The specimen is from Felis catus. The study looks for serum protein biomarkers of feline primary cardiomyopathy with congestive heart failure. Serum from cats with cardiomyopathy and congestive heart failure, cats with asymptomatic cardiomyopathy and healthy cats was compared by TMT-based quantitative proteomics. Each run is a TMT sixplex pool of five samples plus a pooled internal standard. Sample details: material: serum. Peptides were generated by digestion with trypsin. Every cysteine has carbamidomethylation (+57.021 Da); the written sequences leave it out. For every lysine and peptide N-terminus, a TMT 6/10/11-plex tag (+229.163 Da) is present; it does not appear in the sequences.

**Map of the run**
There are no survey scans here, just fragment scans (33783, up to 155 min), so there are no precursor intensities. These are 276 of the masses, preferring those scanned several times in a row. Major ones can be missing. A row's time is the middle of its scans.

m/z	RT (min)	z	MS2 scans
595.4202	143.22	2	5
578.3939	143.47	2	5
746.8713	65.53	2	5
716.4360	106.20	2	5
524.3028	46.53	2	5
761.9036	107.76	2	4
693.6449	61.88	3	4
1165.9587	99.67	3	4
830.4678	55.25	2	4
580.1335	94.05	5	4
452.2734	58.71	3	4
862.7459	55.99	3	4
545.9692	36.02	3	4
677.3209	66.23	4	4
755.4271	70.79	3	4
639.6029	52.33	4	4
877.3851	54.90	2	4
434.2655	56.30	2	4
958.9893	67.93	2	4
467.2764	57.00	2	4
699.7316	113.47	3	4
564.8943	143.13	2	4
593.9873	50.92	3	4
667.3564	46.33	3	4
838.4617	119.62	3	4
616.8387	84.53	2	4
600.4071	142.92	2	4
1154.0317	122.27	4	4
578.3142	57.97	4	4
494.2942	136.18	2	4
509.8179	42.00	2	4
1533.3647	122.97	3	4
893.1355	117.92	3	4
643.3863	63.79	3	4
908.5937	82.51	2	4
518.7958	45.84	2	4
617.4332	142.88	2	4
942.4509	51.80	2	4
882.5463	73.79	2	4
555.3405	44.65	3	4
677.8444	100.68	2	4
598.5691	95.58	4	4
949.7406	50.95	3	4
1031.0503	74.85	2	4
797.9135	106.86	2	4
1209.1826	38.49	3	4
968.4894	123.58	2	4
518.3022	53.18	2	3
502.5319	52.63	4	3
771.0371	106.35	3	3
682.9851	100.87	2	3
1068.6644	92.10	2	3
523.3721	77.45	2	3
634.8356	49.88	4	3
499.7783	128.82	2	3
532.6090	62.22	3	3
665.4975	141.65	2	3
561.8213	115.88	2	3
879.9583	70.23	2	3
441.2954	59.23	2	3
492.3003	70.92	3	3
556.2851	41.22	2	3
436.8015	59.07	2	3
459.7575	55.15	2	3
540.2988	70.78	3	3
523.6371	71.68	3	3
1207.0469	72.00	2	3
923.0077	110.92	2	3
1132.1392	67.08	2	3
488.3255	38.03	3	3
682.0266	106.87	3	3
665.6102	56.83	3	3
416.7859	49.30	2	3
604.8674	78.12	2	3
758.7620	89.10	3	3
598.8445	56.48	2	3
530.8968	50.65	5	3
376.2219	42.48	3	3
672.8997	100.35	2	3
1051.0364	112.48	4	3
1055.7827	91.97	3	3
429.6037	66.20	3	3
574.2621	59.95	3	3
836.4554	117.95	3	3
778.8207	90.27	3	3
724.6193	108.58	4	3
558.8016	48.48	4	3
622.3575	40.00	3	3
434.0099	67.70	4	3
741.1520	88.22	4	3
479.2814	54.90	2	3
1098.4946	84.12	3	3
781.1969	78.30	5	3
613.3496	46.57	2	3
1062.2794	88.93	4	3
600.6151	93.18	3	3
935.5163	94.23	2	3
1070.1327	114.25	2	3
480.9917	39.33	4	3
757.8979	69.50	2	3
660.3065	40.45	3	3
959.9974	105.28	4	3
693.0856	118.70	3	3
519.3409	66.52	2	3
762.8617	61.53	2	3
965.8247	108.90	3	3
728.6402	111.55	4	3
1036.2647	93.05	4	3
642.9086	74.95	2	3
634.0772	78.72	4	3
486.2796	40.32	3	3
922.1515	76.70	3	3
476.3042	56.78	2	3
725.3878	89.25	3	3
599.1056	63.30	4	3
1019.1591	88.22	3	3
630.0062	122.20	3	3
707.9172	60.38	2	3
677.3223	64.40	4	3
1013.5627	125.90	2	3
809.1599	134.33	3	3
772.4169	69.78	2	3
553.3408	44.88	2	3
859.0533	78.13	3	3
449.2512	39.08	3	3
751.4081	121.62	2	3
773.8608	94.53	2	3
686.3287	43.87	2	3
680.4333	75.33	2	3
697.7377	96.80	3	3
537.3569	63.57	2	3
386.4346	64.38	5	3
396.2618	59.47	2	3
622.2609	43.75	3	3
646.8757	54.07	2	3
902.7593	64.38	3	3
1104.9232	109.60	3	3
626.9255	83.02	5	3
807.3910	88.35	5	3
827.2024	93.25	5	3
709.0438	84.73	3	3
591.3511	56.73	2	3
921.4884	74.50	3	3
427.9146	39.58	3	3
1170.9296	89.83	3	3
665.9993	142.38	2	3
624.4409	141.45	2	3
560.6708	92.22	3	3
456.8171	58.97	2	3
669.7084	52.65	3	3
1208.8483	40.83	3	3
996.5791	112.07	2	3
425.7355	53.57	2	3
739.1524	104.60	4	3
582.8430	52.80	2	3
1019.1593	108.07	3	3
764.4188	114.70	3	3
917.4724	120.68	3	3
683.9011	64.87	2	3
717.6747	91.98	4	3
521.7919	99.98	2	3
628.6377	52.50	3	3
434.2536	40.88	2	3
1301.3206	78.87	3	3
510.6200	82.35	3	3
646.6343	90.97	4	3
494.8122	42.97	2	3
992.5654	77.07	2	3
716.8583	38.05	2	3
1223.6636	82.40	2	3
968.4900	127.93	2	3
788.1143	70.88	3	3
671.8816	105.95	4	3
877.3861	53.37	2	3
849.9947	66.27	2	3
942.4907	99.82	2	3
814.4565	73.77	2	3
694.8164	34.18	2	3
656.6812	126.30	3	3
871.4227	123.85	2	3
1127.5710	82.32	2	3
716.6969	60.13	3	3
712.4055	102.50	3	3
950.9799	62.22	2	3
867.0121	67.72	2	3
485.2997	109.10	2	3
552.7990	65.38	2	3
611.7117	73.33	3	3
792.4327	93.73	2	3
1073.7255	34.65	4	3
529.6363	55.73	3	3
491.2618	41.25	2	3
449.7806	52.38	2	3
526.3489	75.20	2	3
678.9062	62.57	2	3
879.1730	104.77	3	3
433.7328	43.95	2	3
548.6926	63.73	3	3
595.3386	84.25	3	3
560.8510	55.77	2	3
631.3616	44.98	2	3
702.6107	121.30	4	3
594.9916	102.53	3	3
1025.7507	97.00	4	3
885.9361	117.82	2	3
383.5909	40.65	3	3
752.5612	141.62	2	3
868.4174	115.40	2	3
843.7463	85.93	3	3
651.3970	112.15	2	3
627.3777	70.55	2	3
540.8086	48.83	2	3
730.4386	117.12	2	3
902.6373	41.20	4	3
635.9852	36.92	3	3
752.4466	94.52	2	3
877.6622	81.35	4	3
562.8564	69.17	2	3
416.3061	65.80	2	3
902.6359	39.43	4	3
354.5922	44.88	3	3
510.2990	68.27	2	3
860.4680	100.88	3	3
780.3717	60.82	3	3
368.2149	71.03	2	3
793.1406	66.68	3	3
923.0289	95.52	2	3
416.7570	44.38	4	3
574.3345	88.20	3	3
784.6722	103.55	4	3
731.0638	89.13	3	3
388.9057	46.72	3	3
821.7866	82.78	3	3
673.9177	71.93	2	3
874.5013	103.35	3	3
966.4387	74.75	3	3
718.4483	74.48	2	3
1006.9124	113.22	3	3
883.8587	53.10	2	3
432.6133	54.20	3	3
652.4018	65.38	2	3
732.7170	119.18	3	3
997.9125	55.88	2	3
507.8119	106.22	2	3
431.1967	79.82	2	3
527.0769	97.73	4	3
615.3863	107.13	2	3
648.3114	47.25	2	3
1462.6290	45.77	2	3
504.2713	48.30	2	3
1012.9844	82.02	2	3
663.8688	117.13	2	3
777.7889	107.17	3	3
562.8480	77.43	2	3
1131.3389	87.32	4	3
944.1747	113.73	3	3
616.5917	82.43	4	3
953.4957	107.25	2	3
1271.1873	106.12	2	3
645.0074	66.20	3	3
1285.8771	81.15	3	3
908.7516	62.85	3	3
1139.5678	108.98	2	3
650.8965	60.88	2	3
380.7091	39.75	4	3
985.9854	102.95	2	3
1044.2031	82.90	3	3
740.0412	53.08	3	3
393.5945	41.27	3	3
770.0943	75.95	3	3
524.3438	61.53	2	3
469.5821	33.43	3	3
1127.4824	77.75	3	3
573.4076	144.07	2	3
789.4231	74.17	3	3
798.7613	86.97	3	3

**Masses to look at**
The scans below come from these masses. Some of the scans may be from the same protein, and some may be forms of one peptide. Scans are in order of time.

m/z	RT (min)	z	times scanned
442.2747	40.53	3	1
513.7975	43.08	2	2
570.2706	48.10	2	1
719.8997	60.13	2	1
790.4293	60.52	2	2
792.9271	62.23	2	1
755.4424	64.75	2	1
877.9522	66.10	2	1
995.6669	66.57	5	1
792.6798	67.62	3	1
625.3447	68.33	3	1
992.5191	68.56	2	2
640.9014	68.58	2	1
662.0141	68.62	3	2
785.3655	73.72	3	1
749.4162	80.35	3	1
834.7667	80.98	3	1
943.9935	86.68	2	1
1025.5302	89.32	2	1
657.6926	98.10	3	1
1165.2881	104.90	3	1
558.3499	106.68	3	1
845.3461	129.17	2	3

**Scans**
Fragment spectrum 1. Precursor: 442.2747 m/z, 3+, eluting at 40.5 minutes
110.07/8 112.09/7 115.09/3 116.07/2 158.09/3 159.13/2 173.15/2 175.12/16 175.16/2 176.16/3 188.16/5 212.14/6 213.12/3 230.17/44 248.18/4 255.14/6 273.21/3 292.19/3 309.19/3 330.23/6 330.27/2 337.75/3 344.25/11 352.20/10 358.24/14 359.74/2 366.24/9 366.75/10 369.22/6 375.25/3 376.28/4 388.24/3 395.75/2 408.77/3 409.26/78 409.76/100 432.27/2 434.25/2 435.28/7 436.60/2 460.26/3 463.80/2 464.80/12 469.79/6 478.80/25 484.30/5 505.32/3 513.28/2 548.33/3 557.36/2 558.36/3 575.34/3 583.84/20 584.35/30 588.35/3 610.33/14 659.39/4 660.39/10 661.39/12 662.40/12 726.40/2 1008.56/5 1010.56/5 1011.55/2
Shortlist:
1. QKPGSPPR	confident, 99%
From: Ig lambda variable (A0A291NHB4)
Fragment assignments:
112.09  Imm-R-NH3
158.09  y1-NH3
175.12  y1
230.17  intact tag
255.14  y2-NH3
330.23  a1
352.20  y3-NH3
358.24  b2^2
369.22  y3
435.28  b4^2
436.60  prec-NH3^3
469.79  b5-H2O^2
478.80  b5^2
484.30  y7^2
513.28  y5
610.33  y6

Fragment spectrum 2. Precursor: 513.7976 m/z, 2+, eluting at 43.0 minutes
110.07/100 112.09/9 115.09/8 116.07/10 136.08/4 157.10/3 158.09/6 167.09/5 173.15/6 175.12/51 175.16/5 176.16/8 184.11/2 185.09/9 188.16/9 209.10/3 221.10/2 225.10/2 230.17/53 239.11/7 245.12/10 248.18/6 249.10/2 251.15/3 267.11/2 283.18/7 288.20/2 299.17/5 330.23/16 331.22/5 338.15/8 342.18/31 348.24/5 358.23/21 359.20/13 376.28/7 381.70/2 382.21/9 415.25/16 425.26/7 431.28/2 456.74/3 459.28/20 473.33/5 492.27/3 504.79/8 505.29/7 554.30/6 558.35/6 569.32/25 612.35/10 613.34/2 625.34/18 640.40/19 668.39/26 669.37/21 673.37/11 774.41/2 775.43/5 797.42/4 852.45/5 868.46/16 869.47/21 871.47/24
Shortlist:
1. QGPGVPSR	probable, 95%
From: Ig lambda variable (A0A291NHB4)
Fragment assignments:
112.09  Imm-R-NH3
158.09  y1-NH3
175.12  y1
230.17  intact tag
245.12  y2-NH3
330.23  a1
342.18  y3-NH3
358.23  b1
359.20  y3
415.25  b2
504.79  prec-H2O^2
505.29  prec-NH3^2
569.32  b4
612.35  y6
640.40  a5
668.39  b5
669.37  y7

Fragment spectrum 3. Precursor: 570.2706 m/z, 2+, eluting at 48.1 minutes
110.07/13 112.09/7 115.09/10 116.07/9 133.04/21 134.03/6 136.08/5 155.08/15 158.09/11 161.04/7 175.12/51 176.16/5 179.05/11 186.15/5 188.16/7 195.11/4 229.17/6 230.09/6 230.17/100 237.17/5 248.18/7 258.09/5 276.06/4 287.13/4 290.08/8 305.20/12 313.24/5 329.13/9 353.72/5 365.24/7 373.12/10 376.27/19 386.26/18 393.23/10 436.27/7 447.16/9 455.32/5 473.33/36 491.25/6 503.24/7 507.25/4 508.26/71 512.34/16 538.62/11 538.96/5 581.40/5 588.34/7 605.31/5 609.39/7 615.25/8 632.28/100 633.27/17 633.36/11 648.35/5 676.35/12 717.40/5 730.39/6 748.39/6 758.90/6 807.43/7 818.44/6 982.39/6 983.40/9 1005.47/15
Shortlist:
1. YDPACER	probable, 95%
From: MACPF domain-containing protein (C8A, A0ABI8A625)
Fragment assignments:
112.09  Imm-R-NH3
133.04  Imm-C(cam)
136.08  Imm-Y
158.09  y1-NH3
175.12  y1
230.17  intact tag
287.13  y2-NH3
329.13  internal PAC
365.24  a1
393.23  b1
447.16  y3-NH3
508.26  b2
605.31  b3
615.25  y5-NH3
632.28  y5
648.35  a4
676.35  b4

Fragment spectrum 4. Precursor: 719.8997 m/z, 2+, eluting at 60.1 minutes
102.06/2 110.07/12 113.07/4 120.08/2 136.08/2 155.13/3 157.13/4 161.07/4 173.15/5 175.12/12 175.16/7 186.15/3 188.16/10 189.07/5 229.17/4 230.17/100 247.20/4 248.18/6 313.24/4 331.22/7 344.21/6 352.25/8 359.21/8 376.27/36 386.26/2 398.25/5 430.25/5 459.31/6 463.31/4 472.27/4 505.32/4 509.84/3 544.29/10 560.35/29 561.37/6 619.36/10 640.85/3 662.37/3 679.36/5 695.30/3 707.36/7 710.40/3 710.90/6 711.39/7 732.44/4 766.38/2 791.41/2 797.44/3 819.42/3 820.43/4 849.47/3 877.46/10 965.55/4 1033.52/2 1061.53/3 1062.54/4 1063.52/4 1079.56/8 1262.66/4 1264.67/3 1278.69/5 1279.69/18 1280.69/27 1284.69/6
Shortlist:
1. EANYIGADK	confident, 99%
From: a variant or close relative of Serum amyloid A protein (SAA, Q1T773)
Fragment assignments:
102.06  Imm-E
136.08  Imm-Y
230.17  intact tag
331.22  a1
359.21  b1
376.27  y1
430.25  b2
544.29  b3
619.36  y4
679.36  a4
707.36  b4
710.90  prec-H2O^2
711.39  prec-NH3^2
732.44  y5
820.43  b5
877.46  b6
1063.52  b8

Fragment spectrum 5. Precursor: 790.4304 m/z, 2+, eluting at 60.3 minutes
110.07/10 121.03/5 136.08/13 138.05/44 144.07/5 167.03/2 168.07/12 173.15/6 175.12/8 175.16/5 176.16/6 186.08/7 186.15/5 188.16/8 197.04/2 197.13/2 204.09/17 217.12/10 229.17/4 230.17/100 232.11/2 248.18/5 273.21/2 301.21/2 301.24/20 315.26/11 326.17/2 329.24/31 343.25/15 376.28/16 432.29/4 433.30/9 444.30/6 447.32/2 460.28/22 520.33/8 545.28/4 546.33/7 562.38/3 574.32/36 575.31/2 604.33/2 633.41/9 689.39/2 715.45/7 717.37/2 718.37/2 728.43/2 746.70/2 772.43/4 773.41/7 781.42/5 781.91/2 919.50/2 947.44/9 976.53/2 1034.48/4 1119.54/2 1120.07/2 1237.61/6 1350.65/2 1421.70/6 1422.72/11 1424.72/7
Shortlist:
1. ITCGGNN[Deamidated]IGSK	likely, 75%
2. ITCGGN[Deamidated]NIGSK	unlikely, 25%
From: Ig lambda variable (A0A291NHB0)
Fragment assignments, assuming the first:
230.17  intact tag
315.26  a1
343.25  b1
376.28  y1
444.30  b2
520.33  y3
604.33  b3
633.41  y4
718.37  b5
781.42  prec-H2O^2
781.91  prec-NH3^2
919.50  y7
947.44  b7
976.53  y8
1119.54  y9-NH3
1237.61  y10

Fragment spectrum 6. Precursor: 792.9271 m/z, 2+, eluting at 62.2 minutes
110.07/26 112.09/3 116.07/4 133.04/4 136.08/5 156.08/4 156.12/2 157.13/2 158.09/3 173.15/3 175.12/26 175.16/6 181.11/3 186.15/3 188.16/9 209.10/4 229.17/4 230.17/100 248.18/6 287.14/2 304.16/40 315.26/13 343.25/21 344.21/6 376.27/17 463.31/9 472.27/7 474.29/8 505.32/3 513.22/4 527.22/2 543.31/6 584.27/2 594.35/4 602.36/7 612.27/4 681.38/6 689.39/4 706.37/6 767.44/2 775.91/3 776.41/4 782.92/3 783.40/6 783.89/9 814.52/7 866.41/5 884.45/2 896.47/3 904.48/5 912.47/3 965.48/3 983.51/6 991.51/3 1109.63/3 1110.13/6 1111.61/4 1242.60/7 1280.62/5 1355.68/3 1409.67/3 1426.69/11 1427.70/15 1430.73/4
Shortlist:
1. IMQSSQSMSK	confident, 99%
From: Attractin (ATRN, A0ABI7Y719)
Fragment assignments:
230.17  intact tag
315.26  a1
343.25  b1
376.27  y1
463.31  y2
474.29  b2
594.35  y3
602.36  b3
681.38  y4
689.39  b4
776.41  b5
896.47  y6
904.48  b6
965.48  y7-H2O
983.51  y7
991.51  b7
1242.60  y9

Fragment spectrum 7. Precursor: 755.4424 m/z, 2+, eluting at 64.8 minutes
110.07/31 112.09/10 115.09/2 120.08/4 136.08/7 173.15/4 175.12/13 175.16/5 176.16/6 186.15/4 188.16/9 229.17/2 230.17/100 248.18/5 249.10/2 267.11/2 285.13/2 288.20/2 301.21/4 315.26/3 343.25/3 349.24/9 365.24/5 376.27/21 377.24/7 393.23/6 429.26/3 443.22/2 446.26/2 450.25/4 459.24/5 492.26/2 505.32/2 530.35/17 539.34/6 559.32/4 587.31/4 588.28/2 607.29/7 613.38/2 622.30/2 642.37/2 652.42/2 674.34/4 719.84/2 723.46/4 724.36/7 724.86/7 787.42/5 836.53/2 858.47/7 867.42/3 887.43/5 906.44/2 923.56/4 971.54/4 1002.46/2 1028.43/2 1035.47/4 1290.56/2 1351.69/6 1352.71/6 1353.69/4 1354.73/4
Shortlist:
1. YGHSLALYK	confident, 99%
From: Attractin (ATRN, A0ABI7Y719)
Fragment assignments:
110.07  Imm-H
136.08  Imm-Y
230.17  intact tag
365.24  a1
376.27  y1
393.23  b1
450.25  b2
539.34  y2
559.32  a3
587.31  b3
652.42  y3
674.34  b4
723.46  y4
787.42  b5
836.53  y5
858.47  b6
923.56  y6
971.54  b7

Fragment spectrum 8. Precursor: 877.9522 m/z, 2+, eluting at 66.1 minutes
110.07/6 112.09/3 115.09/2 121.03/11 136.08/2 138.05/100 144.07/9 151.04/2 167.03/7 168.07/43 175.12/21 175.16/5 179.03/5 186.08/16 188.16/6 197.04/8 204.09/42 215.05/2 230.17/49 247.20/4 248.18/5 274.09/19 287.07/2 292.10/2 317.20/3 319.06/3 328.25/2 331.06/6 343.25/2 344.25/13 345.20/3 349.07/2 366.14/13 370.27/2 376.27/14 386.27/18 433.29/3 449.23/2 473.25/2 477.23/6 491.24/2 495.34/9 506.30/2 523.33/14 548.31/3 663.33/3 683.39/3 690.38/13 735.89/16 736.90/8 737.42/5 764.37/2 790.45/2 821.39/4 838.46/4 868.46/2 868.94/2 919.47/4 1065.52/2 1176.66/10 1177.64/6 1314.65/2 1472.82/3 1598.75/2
Shortlist:
1. SCVSTGPFPCGK	probable, 90%
From: Coagulation factor X (F10, A0ABI7Y8P5)
Fragment assignments:
230.17  intact tag
317.20  b1
376.27  y1
433.29  y2
449.23  a2
477.23  b2
548.31  a3
663.33  b4
690.38  y4
764.37  b5
821.39  b6
868.94  prec-H2O^2
1065.52  b8

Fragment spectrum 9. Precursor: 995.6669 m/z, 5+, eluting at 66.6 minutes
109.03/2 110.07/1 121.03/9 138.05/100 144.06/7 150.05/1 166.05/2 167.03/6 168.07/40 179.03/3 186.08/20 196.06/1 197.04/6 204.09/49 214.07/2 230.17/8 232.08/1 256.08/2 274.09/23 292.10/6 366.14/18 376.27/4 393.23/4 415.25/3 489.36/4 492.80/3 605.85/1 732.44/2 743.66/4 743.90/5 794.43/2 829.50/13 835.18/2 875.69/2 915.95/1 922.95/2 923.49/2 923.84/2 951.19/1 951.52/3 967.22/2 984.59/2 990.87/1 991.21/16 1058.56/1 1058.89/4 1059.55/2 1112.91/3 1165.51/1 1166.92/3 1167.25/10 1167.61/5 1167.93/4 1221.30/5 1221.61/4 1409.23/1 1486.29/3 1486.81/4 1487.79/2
Shortlist:
1. YPHKPEIN[Glycan:HexNAc4Hex5NeuAc2]YTTHPGADLK as its M+1 isotope	probable, 90%
From: Prothrombin (F2, A0ABI7XSQ2)
Fragment assignments:
110.07  Imm-H
138.05  oxonium HexNAc fragment
144.06  oxonium HexNAc fragment
168.07  oxonium HexNAc-2H2O
186.08  oxonium HexNAc-H2O
204.09  oxonium HexNAc
230.17  intact tag
274.09  oxonium NeuAc-H2O
292.10  oxonium NeuAc
366.14  oxonium HexHexNAc
376.27  y1
393.23  b1
415.25  y6^2
489.36  y2
492.80  b4^2
605.85  b6^2
732.44  y5
743.66  Y1^4
743.90  Y1^4 13C
794.43  Y2^4
829.50  y6
984.59  b4
991.21  Y1^3
1058.89  Y2^3
1112.91  Y3^3
1486.29  Y1^2

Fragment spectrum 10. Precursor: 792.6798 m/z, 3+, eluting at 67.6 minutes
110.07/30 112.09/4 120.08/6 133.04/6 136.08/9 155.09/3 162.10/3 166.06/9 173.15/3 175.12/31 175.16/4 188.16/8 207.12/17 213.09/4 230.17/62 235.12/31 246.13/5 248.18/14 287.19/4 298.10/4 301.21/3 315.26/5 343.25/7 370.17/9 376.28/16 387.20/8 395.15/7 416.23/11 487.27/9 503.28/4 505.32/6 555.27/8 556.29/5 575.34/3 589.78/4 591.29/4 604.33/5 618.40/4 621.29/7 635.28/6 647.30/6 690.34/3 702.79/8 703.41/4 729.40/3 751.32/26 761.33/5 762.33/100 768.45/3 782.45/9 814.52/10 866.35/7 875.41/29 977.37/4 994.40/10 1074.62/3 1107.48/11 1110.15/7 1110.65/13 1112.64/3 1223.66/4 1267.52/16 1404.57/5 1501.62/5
Shortlist:
1. GEACDIPHCIQDCGFPDR	confident, 99%
From: Attractin (ATRN, A0ABI7Y719)
Fragment assignments:
110.07  Imm-H
112.09  Imm-R-NH3
120.08  Imm-F
133.04  Imm-C(cam)
175.12  y1
207.12  internal PH-CO
213.09  internal PD
230.17  intact tag
235.12  internal PH
287.19  b1
298.10  internal HC
370.17  y3-NH3
387.20  y3
395.15  internal PHC
416.23  b2
487.27  b3
555.27  b8^2
591.29  y5
635.28  b9^2
647.30  b4
702.79  y11^2
751.32  y6
762.33  b5
866.35  y7
875.41  b6
977.37  y8-NH3
994.40  y8
1107.48  y9
1267.52  y10
1404.57  y11
1501.62  y12

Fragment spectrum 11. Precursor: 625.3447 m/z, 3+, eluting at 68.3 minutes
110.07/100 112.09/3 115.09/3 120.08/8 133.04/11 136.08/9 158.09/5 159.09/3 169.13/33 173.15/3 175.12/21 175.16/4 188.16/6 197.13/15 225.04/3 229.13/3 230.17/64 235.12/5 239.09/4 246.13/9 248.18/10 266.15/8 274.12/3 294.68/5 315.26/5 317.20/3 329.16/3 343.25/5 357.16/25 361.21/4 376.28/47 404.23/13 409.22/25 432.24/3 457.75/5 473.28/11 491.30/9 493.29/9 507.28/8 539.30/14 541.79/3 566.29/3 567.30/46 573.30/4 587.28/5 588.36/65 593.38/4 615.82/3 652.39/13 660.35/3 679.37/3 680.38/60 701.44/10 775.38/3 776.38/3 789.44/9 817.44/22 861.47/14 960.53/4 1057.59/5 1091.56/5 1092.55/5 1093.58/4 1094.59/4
Shortlist:
1. SSYIHPVCLPDK	confident, 99%
From: Prothrombin (F2, A0ABI7XSQ2)
Fragment assignments:
110.07  Imm-H
133.04  Imm-C(cam)
136.08  Imm-Y
169.13  internal PV-CO
197.13  internal PV
230.17  intact tag
235.12  internal HP
246.13  internal CL-CO
274.12  internal CL
294.68  y3^2
317.20  b1
357.16  internal PVC
376.28  y1
404.23  b2
409.22  b5^2
457.75  b6^2
491.30  y2
507.28  b7^2
539.30  a3
567.30  b3
588.36  y3
652.39  a4
680.38  b4
701.44  y4
789.44  a5
817.44  b5
861.47  y5
960.53  y6
1057.59  y7

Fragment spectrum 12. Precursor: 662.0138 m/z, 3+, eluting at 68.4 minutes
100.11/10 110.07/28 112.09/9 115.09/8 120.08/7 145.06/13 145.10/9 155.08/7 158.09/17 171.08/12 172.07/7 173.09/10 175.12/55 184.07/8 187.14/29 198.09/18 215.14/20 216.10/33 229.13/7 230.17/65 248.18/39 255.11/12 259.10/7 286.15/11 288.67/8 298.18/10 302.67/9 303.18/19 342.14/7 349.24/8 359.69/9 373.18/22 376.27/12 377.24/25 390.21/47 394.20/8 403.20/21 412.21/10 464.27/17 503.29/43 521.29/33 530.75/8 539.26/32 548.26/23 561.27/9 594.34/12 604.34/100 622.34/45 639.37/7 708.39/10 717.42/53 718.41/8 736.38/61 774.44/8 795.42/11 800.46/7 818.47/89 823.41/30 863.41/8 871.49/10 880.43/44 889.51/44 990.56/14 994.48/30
Shortlist:
1. FSGTNSGNTATLTISGAR	confident, 99%
From: Ig lambda variable (A0A291NHA8)
Fragment assignments:
112.09  Imm-R-NH3
120.08  Imm-F
145.06  internal SG
145.10  internal TA-CO
155.08  internal TA-H2O
158.09  y1-NH3
172.07  internal GN
173.09  internal TA
175.12  y1
187.14  internal TL-CO
198.09  internal TN-H2O
215.14  internal TL
216.10  internal TN
229.13  y2-NH3
230.17  intact tag
259.10  internal NSG
286.15  y3-NH3
303.18  y3
349.24  a1
373.18  y4-NH3
377.24  b1
390.21  y4
464.27  b2
503.29  y5
521.29  b3
594.34  a4
604.34  y6
622.34  b4
708.39  a5
717.42  y7
736.38  b5
795.42  a6
800.46  y8-H2O
818.47  y8
823.41  b6
863.41  b7-NH3
871.49  y9-H2O
880.43  b7
889.51  y9
990.56  y10
994.48  b8

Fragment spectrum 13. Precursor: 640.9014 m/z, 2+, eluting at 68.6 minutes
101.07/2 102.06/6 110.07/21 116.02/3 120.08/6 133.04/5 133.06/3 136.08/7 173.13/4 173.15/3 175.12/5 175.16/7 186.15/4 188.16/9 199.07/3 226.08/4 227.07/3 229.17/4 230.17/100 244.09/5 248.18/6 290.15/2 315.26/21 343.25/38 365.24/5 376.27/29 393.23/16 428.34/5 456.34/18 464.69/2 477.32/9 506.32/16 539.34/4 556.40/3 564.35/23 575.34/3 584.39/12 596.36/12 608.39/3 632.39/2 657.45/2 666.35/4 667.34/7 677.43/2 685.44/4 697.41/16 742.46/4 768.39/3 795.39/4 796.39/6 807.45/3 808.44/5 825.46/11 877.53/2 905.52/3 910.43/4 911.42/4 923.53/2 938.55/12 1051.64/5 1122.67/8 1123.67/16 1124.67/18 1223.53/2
Shortlist:
1. LIQTGYK	confident, 99%
From: Prothrombin (F2, A0ABI7XSQ2)
Fragment assignments:
101.07  Imm-Q
136.08  Imm-Y
230.17  intact tag
315.26  a1
343.25  b1
376.27  y1
428.34  a2
456.34  b2
539.34  y2
556.40  a3
584.39  b3
596.36  y3
632.39  prec-NH3^2
657.45  a4
685.44  b4
697.41  y4
742.46  b5
807.45  y5-H2O
808.44  y5-NH3
825.46  y5
877.53  a6
905.52  b6
938.55  y6

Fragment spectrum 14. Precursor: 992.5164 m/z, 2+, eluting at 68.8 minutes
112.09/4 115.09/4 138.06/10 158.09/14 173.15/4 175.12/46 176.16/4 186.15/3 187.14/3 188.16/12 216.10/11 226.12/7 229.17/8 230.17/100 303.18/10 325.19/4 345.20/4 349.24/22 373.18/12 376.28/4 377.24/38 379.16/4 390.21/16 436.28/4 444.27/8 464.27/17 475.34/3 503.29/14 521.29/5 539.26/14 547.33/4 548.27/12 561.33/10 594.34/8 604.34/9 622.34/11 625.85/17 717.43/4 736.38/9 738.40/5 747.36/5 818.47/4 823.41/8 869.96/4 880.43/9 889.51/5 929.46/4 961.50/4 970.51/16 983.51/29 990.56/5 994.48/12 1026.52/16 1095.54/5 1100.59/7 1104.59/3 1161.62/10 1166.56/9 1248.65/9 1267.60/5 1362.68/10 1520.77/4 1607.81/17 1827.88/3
Same neutral mass as scan 12, at another charge and at about the same time. Recurring here: scan 12's y3, y4, y5, y6, y7, y8, y9 and y10.
Shortlist:
1. FSGTNSGNTATLTISGAR	confident, 99%
From: Ig lambda variable (A0A291NHA8)
Fragment assignments:
112.09  Imm-R-NH3
158.09  y1-NH3
175.12  y1
216.10  internal TN
230.17  intact tag
303.18  y3
349.24  a1
373.18  y4-NH3
377.24  b1
390.21  y4
436.28  a2
464.27  b2
503.29  y5
521.29  b3
594.34  a4
604.34  y6
622.34  b4
717.43  y7
736.38  b5
818.47  y8
823.41  b6
880.43  b7
889.51  y9
983.51  prec-H2O^2
990.56  y10
994.48  b8
1095.54  b9
1104.59  y11
1161.62  y12
1166.56  b10
1248.65  y13
1267.60  b11
1362.68  y14
1520.77  y16
1607.81  y17

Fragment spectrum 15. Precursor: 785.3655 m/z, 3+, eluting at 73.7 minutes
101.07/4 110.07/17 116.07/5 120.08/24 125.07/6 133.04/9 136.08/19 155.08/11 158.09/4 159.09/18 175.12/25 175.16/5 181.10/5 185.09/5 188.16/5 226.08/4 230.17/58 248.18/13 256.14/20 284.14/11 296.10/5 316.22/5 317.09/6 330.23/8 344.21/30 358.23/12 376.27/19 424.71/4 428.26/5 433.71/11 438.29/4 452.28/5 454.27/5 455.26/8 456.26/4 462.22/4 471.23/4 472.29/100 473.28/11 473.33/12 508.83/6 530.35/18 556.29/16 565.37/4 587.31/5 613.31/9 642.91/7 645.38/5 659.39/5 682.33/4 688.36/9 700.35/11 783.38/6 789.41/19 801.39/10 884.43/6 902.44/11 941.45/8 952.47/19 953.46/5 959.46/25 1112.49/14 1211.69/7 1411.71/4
Shortlist:
1. NPDGSTTGPWCYTTDPTVR	confident, 99%
From: Prothrombin (F2, A0ABI7XSQ2)
Fragment assignments:
133.04  Imm-C(cam)
136.08  Imm-Y
155.08  internal GP
158.09  y1-NH3
159.09  Imm-W
175.12  y1
230.17  intact tag
256.14  internal PW-CO
284.14  internal PW
316.22  a1
344.21  b1
454.27  y4-H2O
455.26  y4-NH3
472.29  y4
556.29  b3
587.31  y5
613.31  b4
682.33  b5-H2O
688.36  y6
700.35  b5
783.38  b6-H2O
789.41  y7
801.39  b6
884.43  b7-H2O
902.44  b7
941.45  b8-H2O
952.47  y8
959.46  b8
1112.49  y9

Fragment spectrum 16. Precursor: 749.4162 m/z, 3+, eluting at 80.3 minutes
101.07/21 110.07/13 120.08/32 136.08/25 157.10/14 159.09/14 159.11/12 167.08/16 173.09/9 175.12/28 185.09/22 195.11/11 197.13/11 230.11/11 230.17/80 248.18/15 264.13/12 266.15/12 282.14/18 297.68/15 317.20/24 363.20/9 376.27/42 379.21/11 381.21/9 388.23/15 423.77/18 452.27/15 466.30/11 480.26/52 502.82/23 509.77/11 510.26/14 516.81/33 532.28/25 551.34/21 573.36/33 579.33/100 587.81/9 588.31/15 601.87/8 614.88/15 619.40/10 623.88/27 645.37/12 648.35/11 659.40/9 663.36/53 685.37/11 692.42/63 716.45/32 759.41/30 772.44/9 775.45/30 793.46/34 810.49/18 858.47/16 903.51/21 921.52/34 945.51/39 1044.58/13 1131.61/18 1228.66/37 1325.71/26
Shortlist:
1. SYVLTQPPSVSVNLGQTAR	confident, 99%
From: Ig lambda variable (A0A291NHA8)
Fragment assignments:
101.07  Imm-Q
136.08  Imm-Y
157.10  internal PS-CO
167.08  internal PS-H2O
173.09  internal TA
175.12  y1
185.09  internal PS
195.11  internal PP
230.11  internal TQ
230.17  intact tag
264.13  internal PPS-H2O
282.14  internal PPS
317.20  b1
381.21  internal PPSV
452.27  a2
480.26  b2
532.28  y5
551.34  a3
579.33  b3
645.37  y6
663.36  y13^2
692.42  b4
759.41  y7
775.45  b5-H2O
793.46  b5
858.47  y8
903.51  b6-H2O
921.52  b6
945.51  y9
1044.58  y10
1131.61  y11
1228.66  y12
1325.71  y13

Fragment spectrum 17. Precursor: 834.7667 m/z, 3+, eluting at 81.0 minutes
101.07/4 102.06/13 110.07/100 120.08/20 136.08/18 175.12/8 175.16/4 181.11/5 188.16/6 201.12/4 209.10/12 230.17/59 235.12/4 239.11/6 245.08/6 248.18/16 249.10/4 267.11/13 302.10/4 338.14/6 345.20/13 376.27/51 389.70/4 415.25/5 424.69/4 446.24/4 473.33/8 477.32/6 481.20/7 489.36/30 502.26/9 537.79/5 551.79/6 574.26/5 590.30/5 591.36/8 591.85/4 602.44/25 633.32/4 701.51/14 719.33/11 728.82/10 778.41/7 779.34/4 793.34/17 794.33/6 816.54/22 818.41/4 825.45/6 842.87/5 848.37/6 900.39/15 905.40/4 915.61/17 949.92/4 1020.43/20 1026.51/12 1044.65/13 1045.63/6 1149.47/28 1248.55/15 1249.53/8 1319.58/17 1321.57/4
Shortlist:
1. DTGSEEGDEVAHEVDVIIK as its M+2 isotope	confident, 99%
From: Coagulation factor X (F10, A0ABI7Y8P5)
Fragment assignments:
102.06  Imm-E
110.07  Imm-H
181.11  internal AH-CO
209.10  internal AH
230.17  intact tag
239.11  internal HE-CO
245.08  internal DE
249.10  internal HE-H2O
267.11  internal HE
302.10  internal EGD
338.14  internal AHE
345.20  b1
376.27  y1
446.24  b2
481.20  internal HEVD
489.36  y2
590.30  b4
591.36  y8^2
602.44  y3
701.51  y4
719.33  b5
728.82  b12^2
793.34  b13^2
816.54  y5
842.87  b14^2
848.37  b6
900.39  b15^2
905.40  b7
915.61  y6
949.92  b16^2
1020.43  b8
1044.65  y7
1149.47  b9
1248.55  b10
1319.58  b11

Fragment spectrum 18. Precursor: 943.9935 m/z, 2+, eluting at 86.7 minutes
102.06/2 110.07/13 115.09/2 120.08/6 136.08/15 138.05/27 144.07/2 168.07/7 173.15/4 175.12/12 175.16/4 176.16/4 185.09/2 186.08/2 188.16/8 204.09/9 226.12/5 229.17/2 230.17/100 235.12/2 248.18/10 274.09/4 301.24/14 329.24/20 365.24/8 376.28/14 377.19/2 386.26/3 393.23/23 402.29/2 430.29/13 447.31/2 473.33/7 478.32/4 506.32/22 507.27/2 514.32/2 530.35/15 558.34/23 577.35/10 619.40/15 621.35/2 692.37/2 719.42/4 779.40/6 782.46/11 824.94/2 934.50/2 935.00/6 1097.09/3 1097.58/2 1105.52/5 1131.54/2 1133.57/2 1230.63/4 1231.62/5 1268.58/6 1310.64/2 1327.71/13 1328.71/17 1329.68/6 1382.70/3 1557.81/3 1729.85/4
Shortlist:
1. YLLYYYSDSNK	probable, 90%
From: a variant or close relative of Ig lambda variable (A0A291NHB4)
Fragment assignments:
136.08  Imm-Y
230.17  intact tag
365.24  a1
376.28  y1
393.23  b1
478.32  a2
506.32  b2
577.35  y3
619.40  b3
692.37  y4
779.40  y5
782.46  b4
935.00  prec-H2O^2
1105.52  y7
1268.58  y8
1310.64  b8

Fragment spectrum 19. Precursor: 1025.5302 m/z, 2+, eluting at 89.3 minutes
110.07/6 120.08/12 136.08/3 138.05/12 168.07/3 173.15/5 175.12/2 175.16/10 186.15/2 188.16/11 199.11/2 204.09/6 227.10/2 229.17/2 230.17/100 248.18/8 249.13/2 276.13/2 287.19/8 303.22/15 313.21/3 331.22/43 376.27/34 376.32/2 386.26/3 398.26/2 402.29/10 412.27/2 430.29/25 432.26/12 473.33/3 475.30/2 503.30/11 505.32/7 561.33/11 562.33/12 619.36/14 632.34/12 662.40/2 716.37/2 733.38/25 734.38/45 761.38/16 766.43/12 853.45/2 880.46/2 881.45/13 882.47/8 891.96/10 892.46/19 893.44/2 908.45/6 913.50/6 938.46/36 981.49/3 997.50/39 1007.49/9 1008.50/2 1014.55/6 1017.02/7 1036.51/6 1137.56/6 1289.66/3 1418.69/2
Shortlist:
1. TTAEEFQTFFNEK	confident, 99%
From: Prothrombin (F2, A0ABI7XSQ2)
Fragment assignments:
120.08  Imm-F
230.17  intact tag
303.22  a1
331.22  b1
376.27  y1
432.26  b2
475.30  a3
503.30  b3
505.32  y2
619.36  y3
632.34  b4
761.38  b5
766.43  y4
880.46  a6
908.45  b6
913.50  y5
997.50  y6-NH3
1014.55  y6
1017.02  prec-NH3^2
1036.51  b7
1137.56  b8
1289.66  y8
1418.69  y9

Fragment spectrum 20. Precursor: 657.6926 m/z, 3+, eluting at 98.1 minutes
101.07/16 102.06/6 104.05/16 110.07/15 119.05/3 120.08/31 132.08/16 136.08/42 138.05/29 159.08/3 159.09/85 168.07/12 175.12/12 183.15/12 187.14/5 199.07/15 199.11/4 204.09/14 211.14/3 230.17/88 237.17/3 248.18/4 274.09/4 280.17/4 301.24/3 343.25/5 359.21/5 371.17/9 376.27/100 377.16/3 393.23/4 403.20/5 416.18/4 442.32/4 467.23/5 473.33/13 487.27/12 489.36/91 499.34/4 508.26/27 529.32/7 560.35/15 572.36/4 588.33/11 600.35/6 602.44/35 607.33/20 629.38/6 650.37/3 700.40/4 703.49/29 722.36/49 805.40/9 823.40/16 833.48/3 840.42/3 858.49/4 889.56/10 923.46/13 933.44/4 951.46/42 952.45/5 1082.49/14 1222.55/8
Shortlist:
1. YDVDTQMWTILK	confident, 99%
From: Attractin (ATRN, A0ABI7Y719)
Fragment assignments:
101.07  Imm-Q
104.05  Imm-M
136.08  Imm-Y
159.09  Imm-W
230.17  intact tag
376.27  y1
393.23  b1
489.36  y2
508.26  b2
602.44  y3
607.33  b3
703.49  y4
722.36  b4
805.40  b5-H2O
823.40  b5
889.56  y5
933.44  b6-H2O
951.46  b6
1082.49  b7

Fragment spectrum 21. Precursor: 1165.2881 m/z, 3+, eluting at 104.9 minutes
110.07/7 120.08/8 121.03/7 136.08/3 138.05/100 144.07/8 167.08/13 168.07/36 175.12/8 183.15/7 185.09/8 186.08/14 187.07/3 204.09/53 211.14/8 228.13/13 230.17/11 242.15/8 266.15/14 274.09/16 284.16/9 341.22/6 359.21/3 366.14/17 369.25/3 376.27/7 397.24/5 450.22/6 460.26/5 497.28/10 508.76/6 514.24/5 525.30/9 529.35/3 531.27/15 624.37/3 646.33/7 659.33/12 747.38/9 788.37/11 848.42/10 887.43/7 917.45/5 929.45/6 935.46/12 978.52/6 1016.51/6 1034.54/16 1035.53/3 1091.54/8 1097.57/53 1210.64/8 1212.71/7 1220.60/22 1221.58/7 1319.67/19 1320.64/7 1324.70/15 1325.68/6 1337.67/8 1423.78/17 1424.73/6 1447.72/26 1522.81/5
Shortlist:
1. ETWTTSVGEVQPSVLQVVNLPLVEQPVCR	confident, 99%
From: Prothrombin (F2, A0ABI7XSQ2)
Fragment assignments:
175.12  y1
230.17  intact tag
266.15  internal PSV-H2O
284.16  internal PSV
341.22  internal VLQ
359.21  b1
397.24  internal PSVL
460.26  b2
514.24  y4-NH3
525.30  internal PSVLQ
531.27  y4
624.37  internal PSVLQV
646.33  b3
659.33  y5
747.38  b4
788.37  y6
848.42  b5
887.43  y7
917.45  b6-H2O
935.46  b6
1016.51  b7-H2O
1034.54  b7
1091.54  b8
1097.57  y9
1210.64  y10
1220.60  b9
1319.67  b10
1324.70  y11
1423.78  y12
1447.72  b11

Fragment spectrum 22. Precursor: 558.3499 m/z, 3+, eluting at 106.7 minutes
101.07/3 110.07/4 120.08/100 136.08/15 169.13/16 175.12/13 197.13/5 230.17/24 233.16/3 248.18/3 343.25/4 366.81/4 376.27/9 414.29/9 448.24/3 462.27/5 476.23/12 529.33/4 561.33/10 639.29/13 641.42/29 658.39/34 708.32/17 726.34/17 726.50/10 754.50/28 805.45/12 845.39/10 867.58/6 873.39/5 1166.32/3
Shortlist:
1. IALGGLLFPVSSLR as its M+1 isotope	confident, 99%
From: Sex hormone-binding globulin (SHBG, A0ABI8A7Z9)
Fragment assignments:
120.08  Imm-F
169.13  internal PV-CO
175.12  y1
197.13  internal PV
230.17  intact tag
343.25  b1
414.29  b2
462.27  y4
561.33  y5
641.42  b5
658.39  y6
726.50  a6
754.50  b6
805.45  y7
867.58  b7

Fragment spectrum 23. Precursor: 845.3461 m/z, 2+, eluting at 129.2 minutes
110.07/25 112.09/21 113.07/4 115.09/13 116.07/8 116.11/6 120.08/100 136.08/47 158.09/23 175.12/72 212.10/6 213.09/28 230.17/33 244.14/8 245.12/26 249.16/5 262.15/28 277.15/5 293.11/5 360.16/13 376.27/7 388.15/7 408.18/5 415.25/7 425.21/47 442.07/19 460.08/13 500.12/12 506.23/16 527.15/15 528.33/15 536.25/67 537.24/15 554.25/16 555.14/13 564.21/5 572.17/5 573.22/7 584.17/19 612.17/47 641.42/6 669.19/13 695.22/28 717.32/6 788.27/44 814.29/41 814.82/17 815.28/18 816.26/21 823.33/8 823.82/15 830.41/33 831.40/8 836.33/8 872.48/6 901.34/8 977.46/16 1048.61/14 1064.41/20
Shortlist: none found

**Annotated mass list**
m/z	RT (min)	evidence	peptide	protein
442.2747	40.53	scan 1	QKPGSPPR	Ig lambda variable (A0A291NHB4)
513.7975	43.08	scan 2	QGPGVPSR	Ig lambda variable (A0A291NHB4)
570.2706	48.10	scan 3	YDPACER	C8A
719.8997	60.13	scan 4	EANYIGADK	a variant or close relative of SAA
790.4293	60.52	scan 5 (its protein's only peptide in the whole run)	ITCGGNN[Deamidated]IGSK (site uncertain)	Ig lambda variable (A0A291NHB0) (rests on one peptide)
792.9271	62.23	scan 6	IMQSSQSMSK	ATRN
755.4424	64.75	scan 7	YGHSLALYK	ATRN
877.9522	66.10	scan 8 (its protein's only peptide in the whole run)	SCVSTGPFPCGK	F10 (rests on one peptide)
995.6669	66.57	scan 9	YPHKPEIN[Glycan:HexNAc4Hex5NeuAc2]YTTHPGADLK as its M+1 isotope	Prothrombin (A0ABI7XSQ2)
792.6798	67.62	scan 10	GEACDIPHCIQDCGFPDR	ATRN
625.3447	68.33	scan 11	SSYIHPVCLPDK	Prothrombin (A0ABI7XSQ2)
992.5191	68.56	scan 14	FSGTNSGNTATLTISGAR	Ig lambda variable (A0A291NHA8)
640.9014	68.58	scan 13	LIQTGYK	Prothrombin (A0ABI7XSQ2)
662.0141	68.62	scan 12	FSGTNSGNTATLTISGAR	Ig lambda variable (A0A291NHA8)
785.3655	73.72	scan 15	NPDGSTTGPWCYTTDPTVR	Prothrombin (A0ABI7XSQ2)
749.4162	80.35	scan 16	SYVLTQPPSVSVNLGQTAR	Ig lambda variable (A0A291NHA8)
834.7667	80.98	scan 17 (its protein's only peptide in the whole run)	DTGSEEGDEVAHEVDVIIK as its M+2 isotope	F10 (rests on one peptide)
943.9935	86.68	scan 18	YLLYYYSDSNK	a variant or close relative of Ig lambda variable (A0A291NHB4)
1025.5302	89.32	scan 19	TTAEEFQTFFNEK	Prothrombin (A0ABI7XSQ2)
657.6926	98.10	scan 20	YDVDTQMWTILK	ATRN
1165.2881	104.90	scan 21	ETWTTSVGEVQPSVLQVVNLPLVEQPVCR	Prothrombin (A0ABI7XSQ2)
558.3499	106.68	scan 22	IALGGLLFPVSSLR as its M+1 isotope	SHBG
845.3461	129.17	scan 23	unassigned	-

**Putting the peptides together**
- Scans 1, 2 and 18: 3 peptides of Ig lambda variable (A0A291NHB4) or of its close relatives.
- Scans 6, 7, 10 and 20: 4 peptides of Attractin (ATRN, A0ABI7Y719). These scans cover residues 268-285, 382-390, 526-537 and 830-839 of its 1418 residues.
- Scans 8 and 17: 2 peptides of Coagulation factor X (F10, A0ABI7Y8P5). These scans cover residues 163-174 and 295-313 of its 477 residues.
- Scans 9, 11, 13, 15, 19 and 21: 6 peptides of Prothrombin (F2, A0ABI7XSQ2). These scans cover residues 137-154, 160-178, 315-327, 475-486, 492-498 and 509-537 of its 622 residues.
- Scans 12, 14 and 16: 2 peptides of Ig lambda variable (A0A291NHA8). These scans cover residues 20-38 and 80-97 of its 186 residues.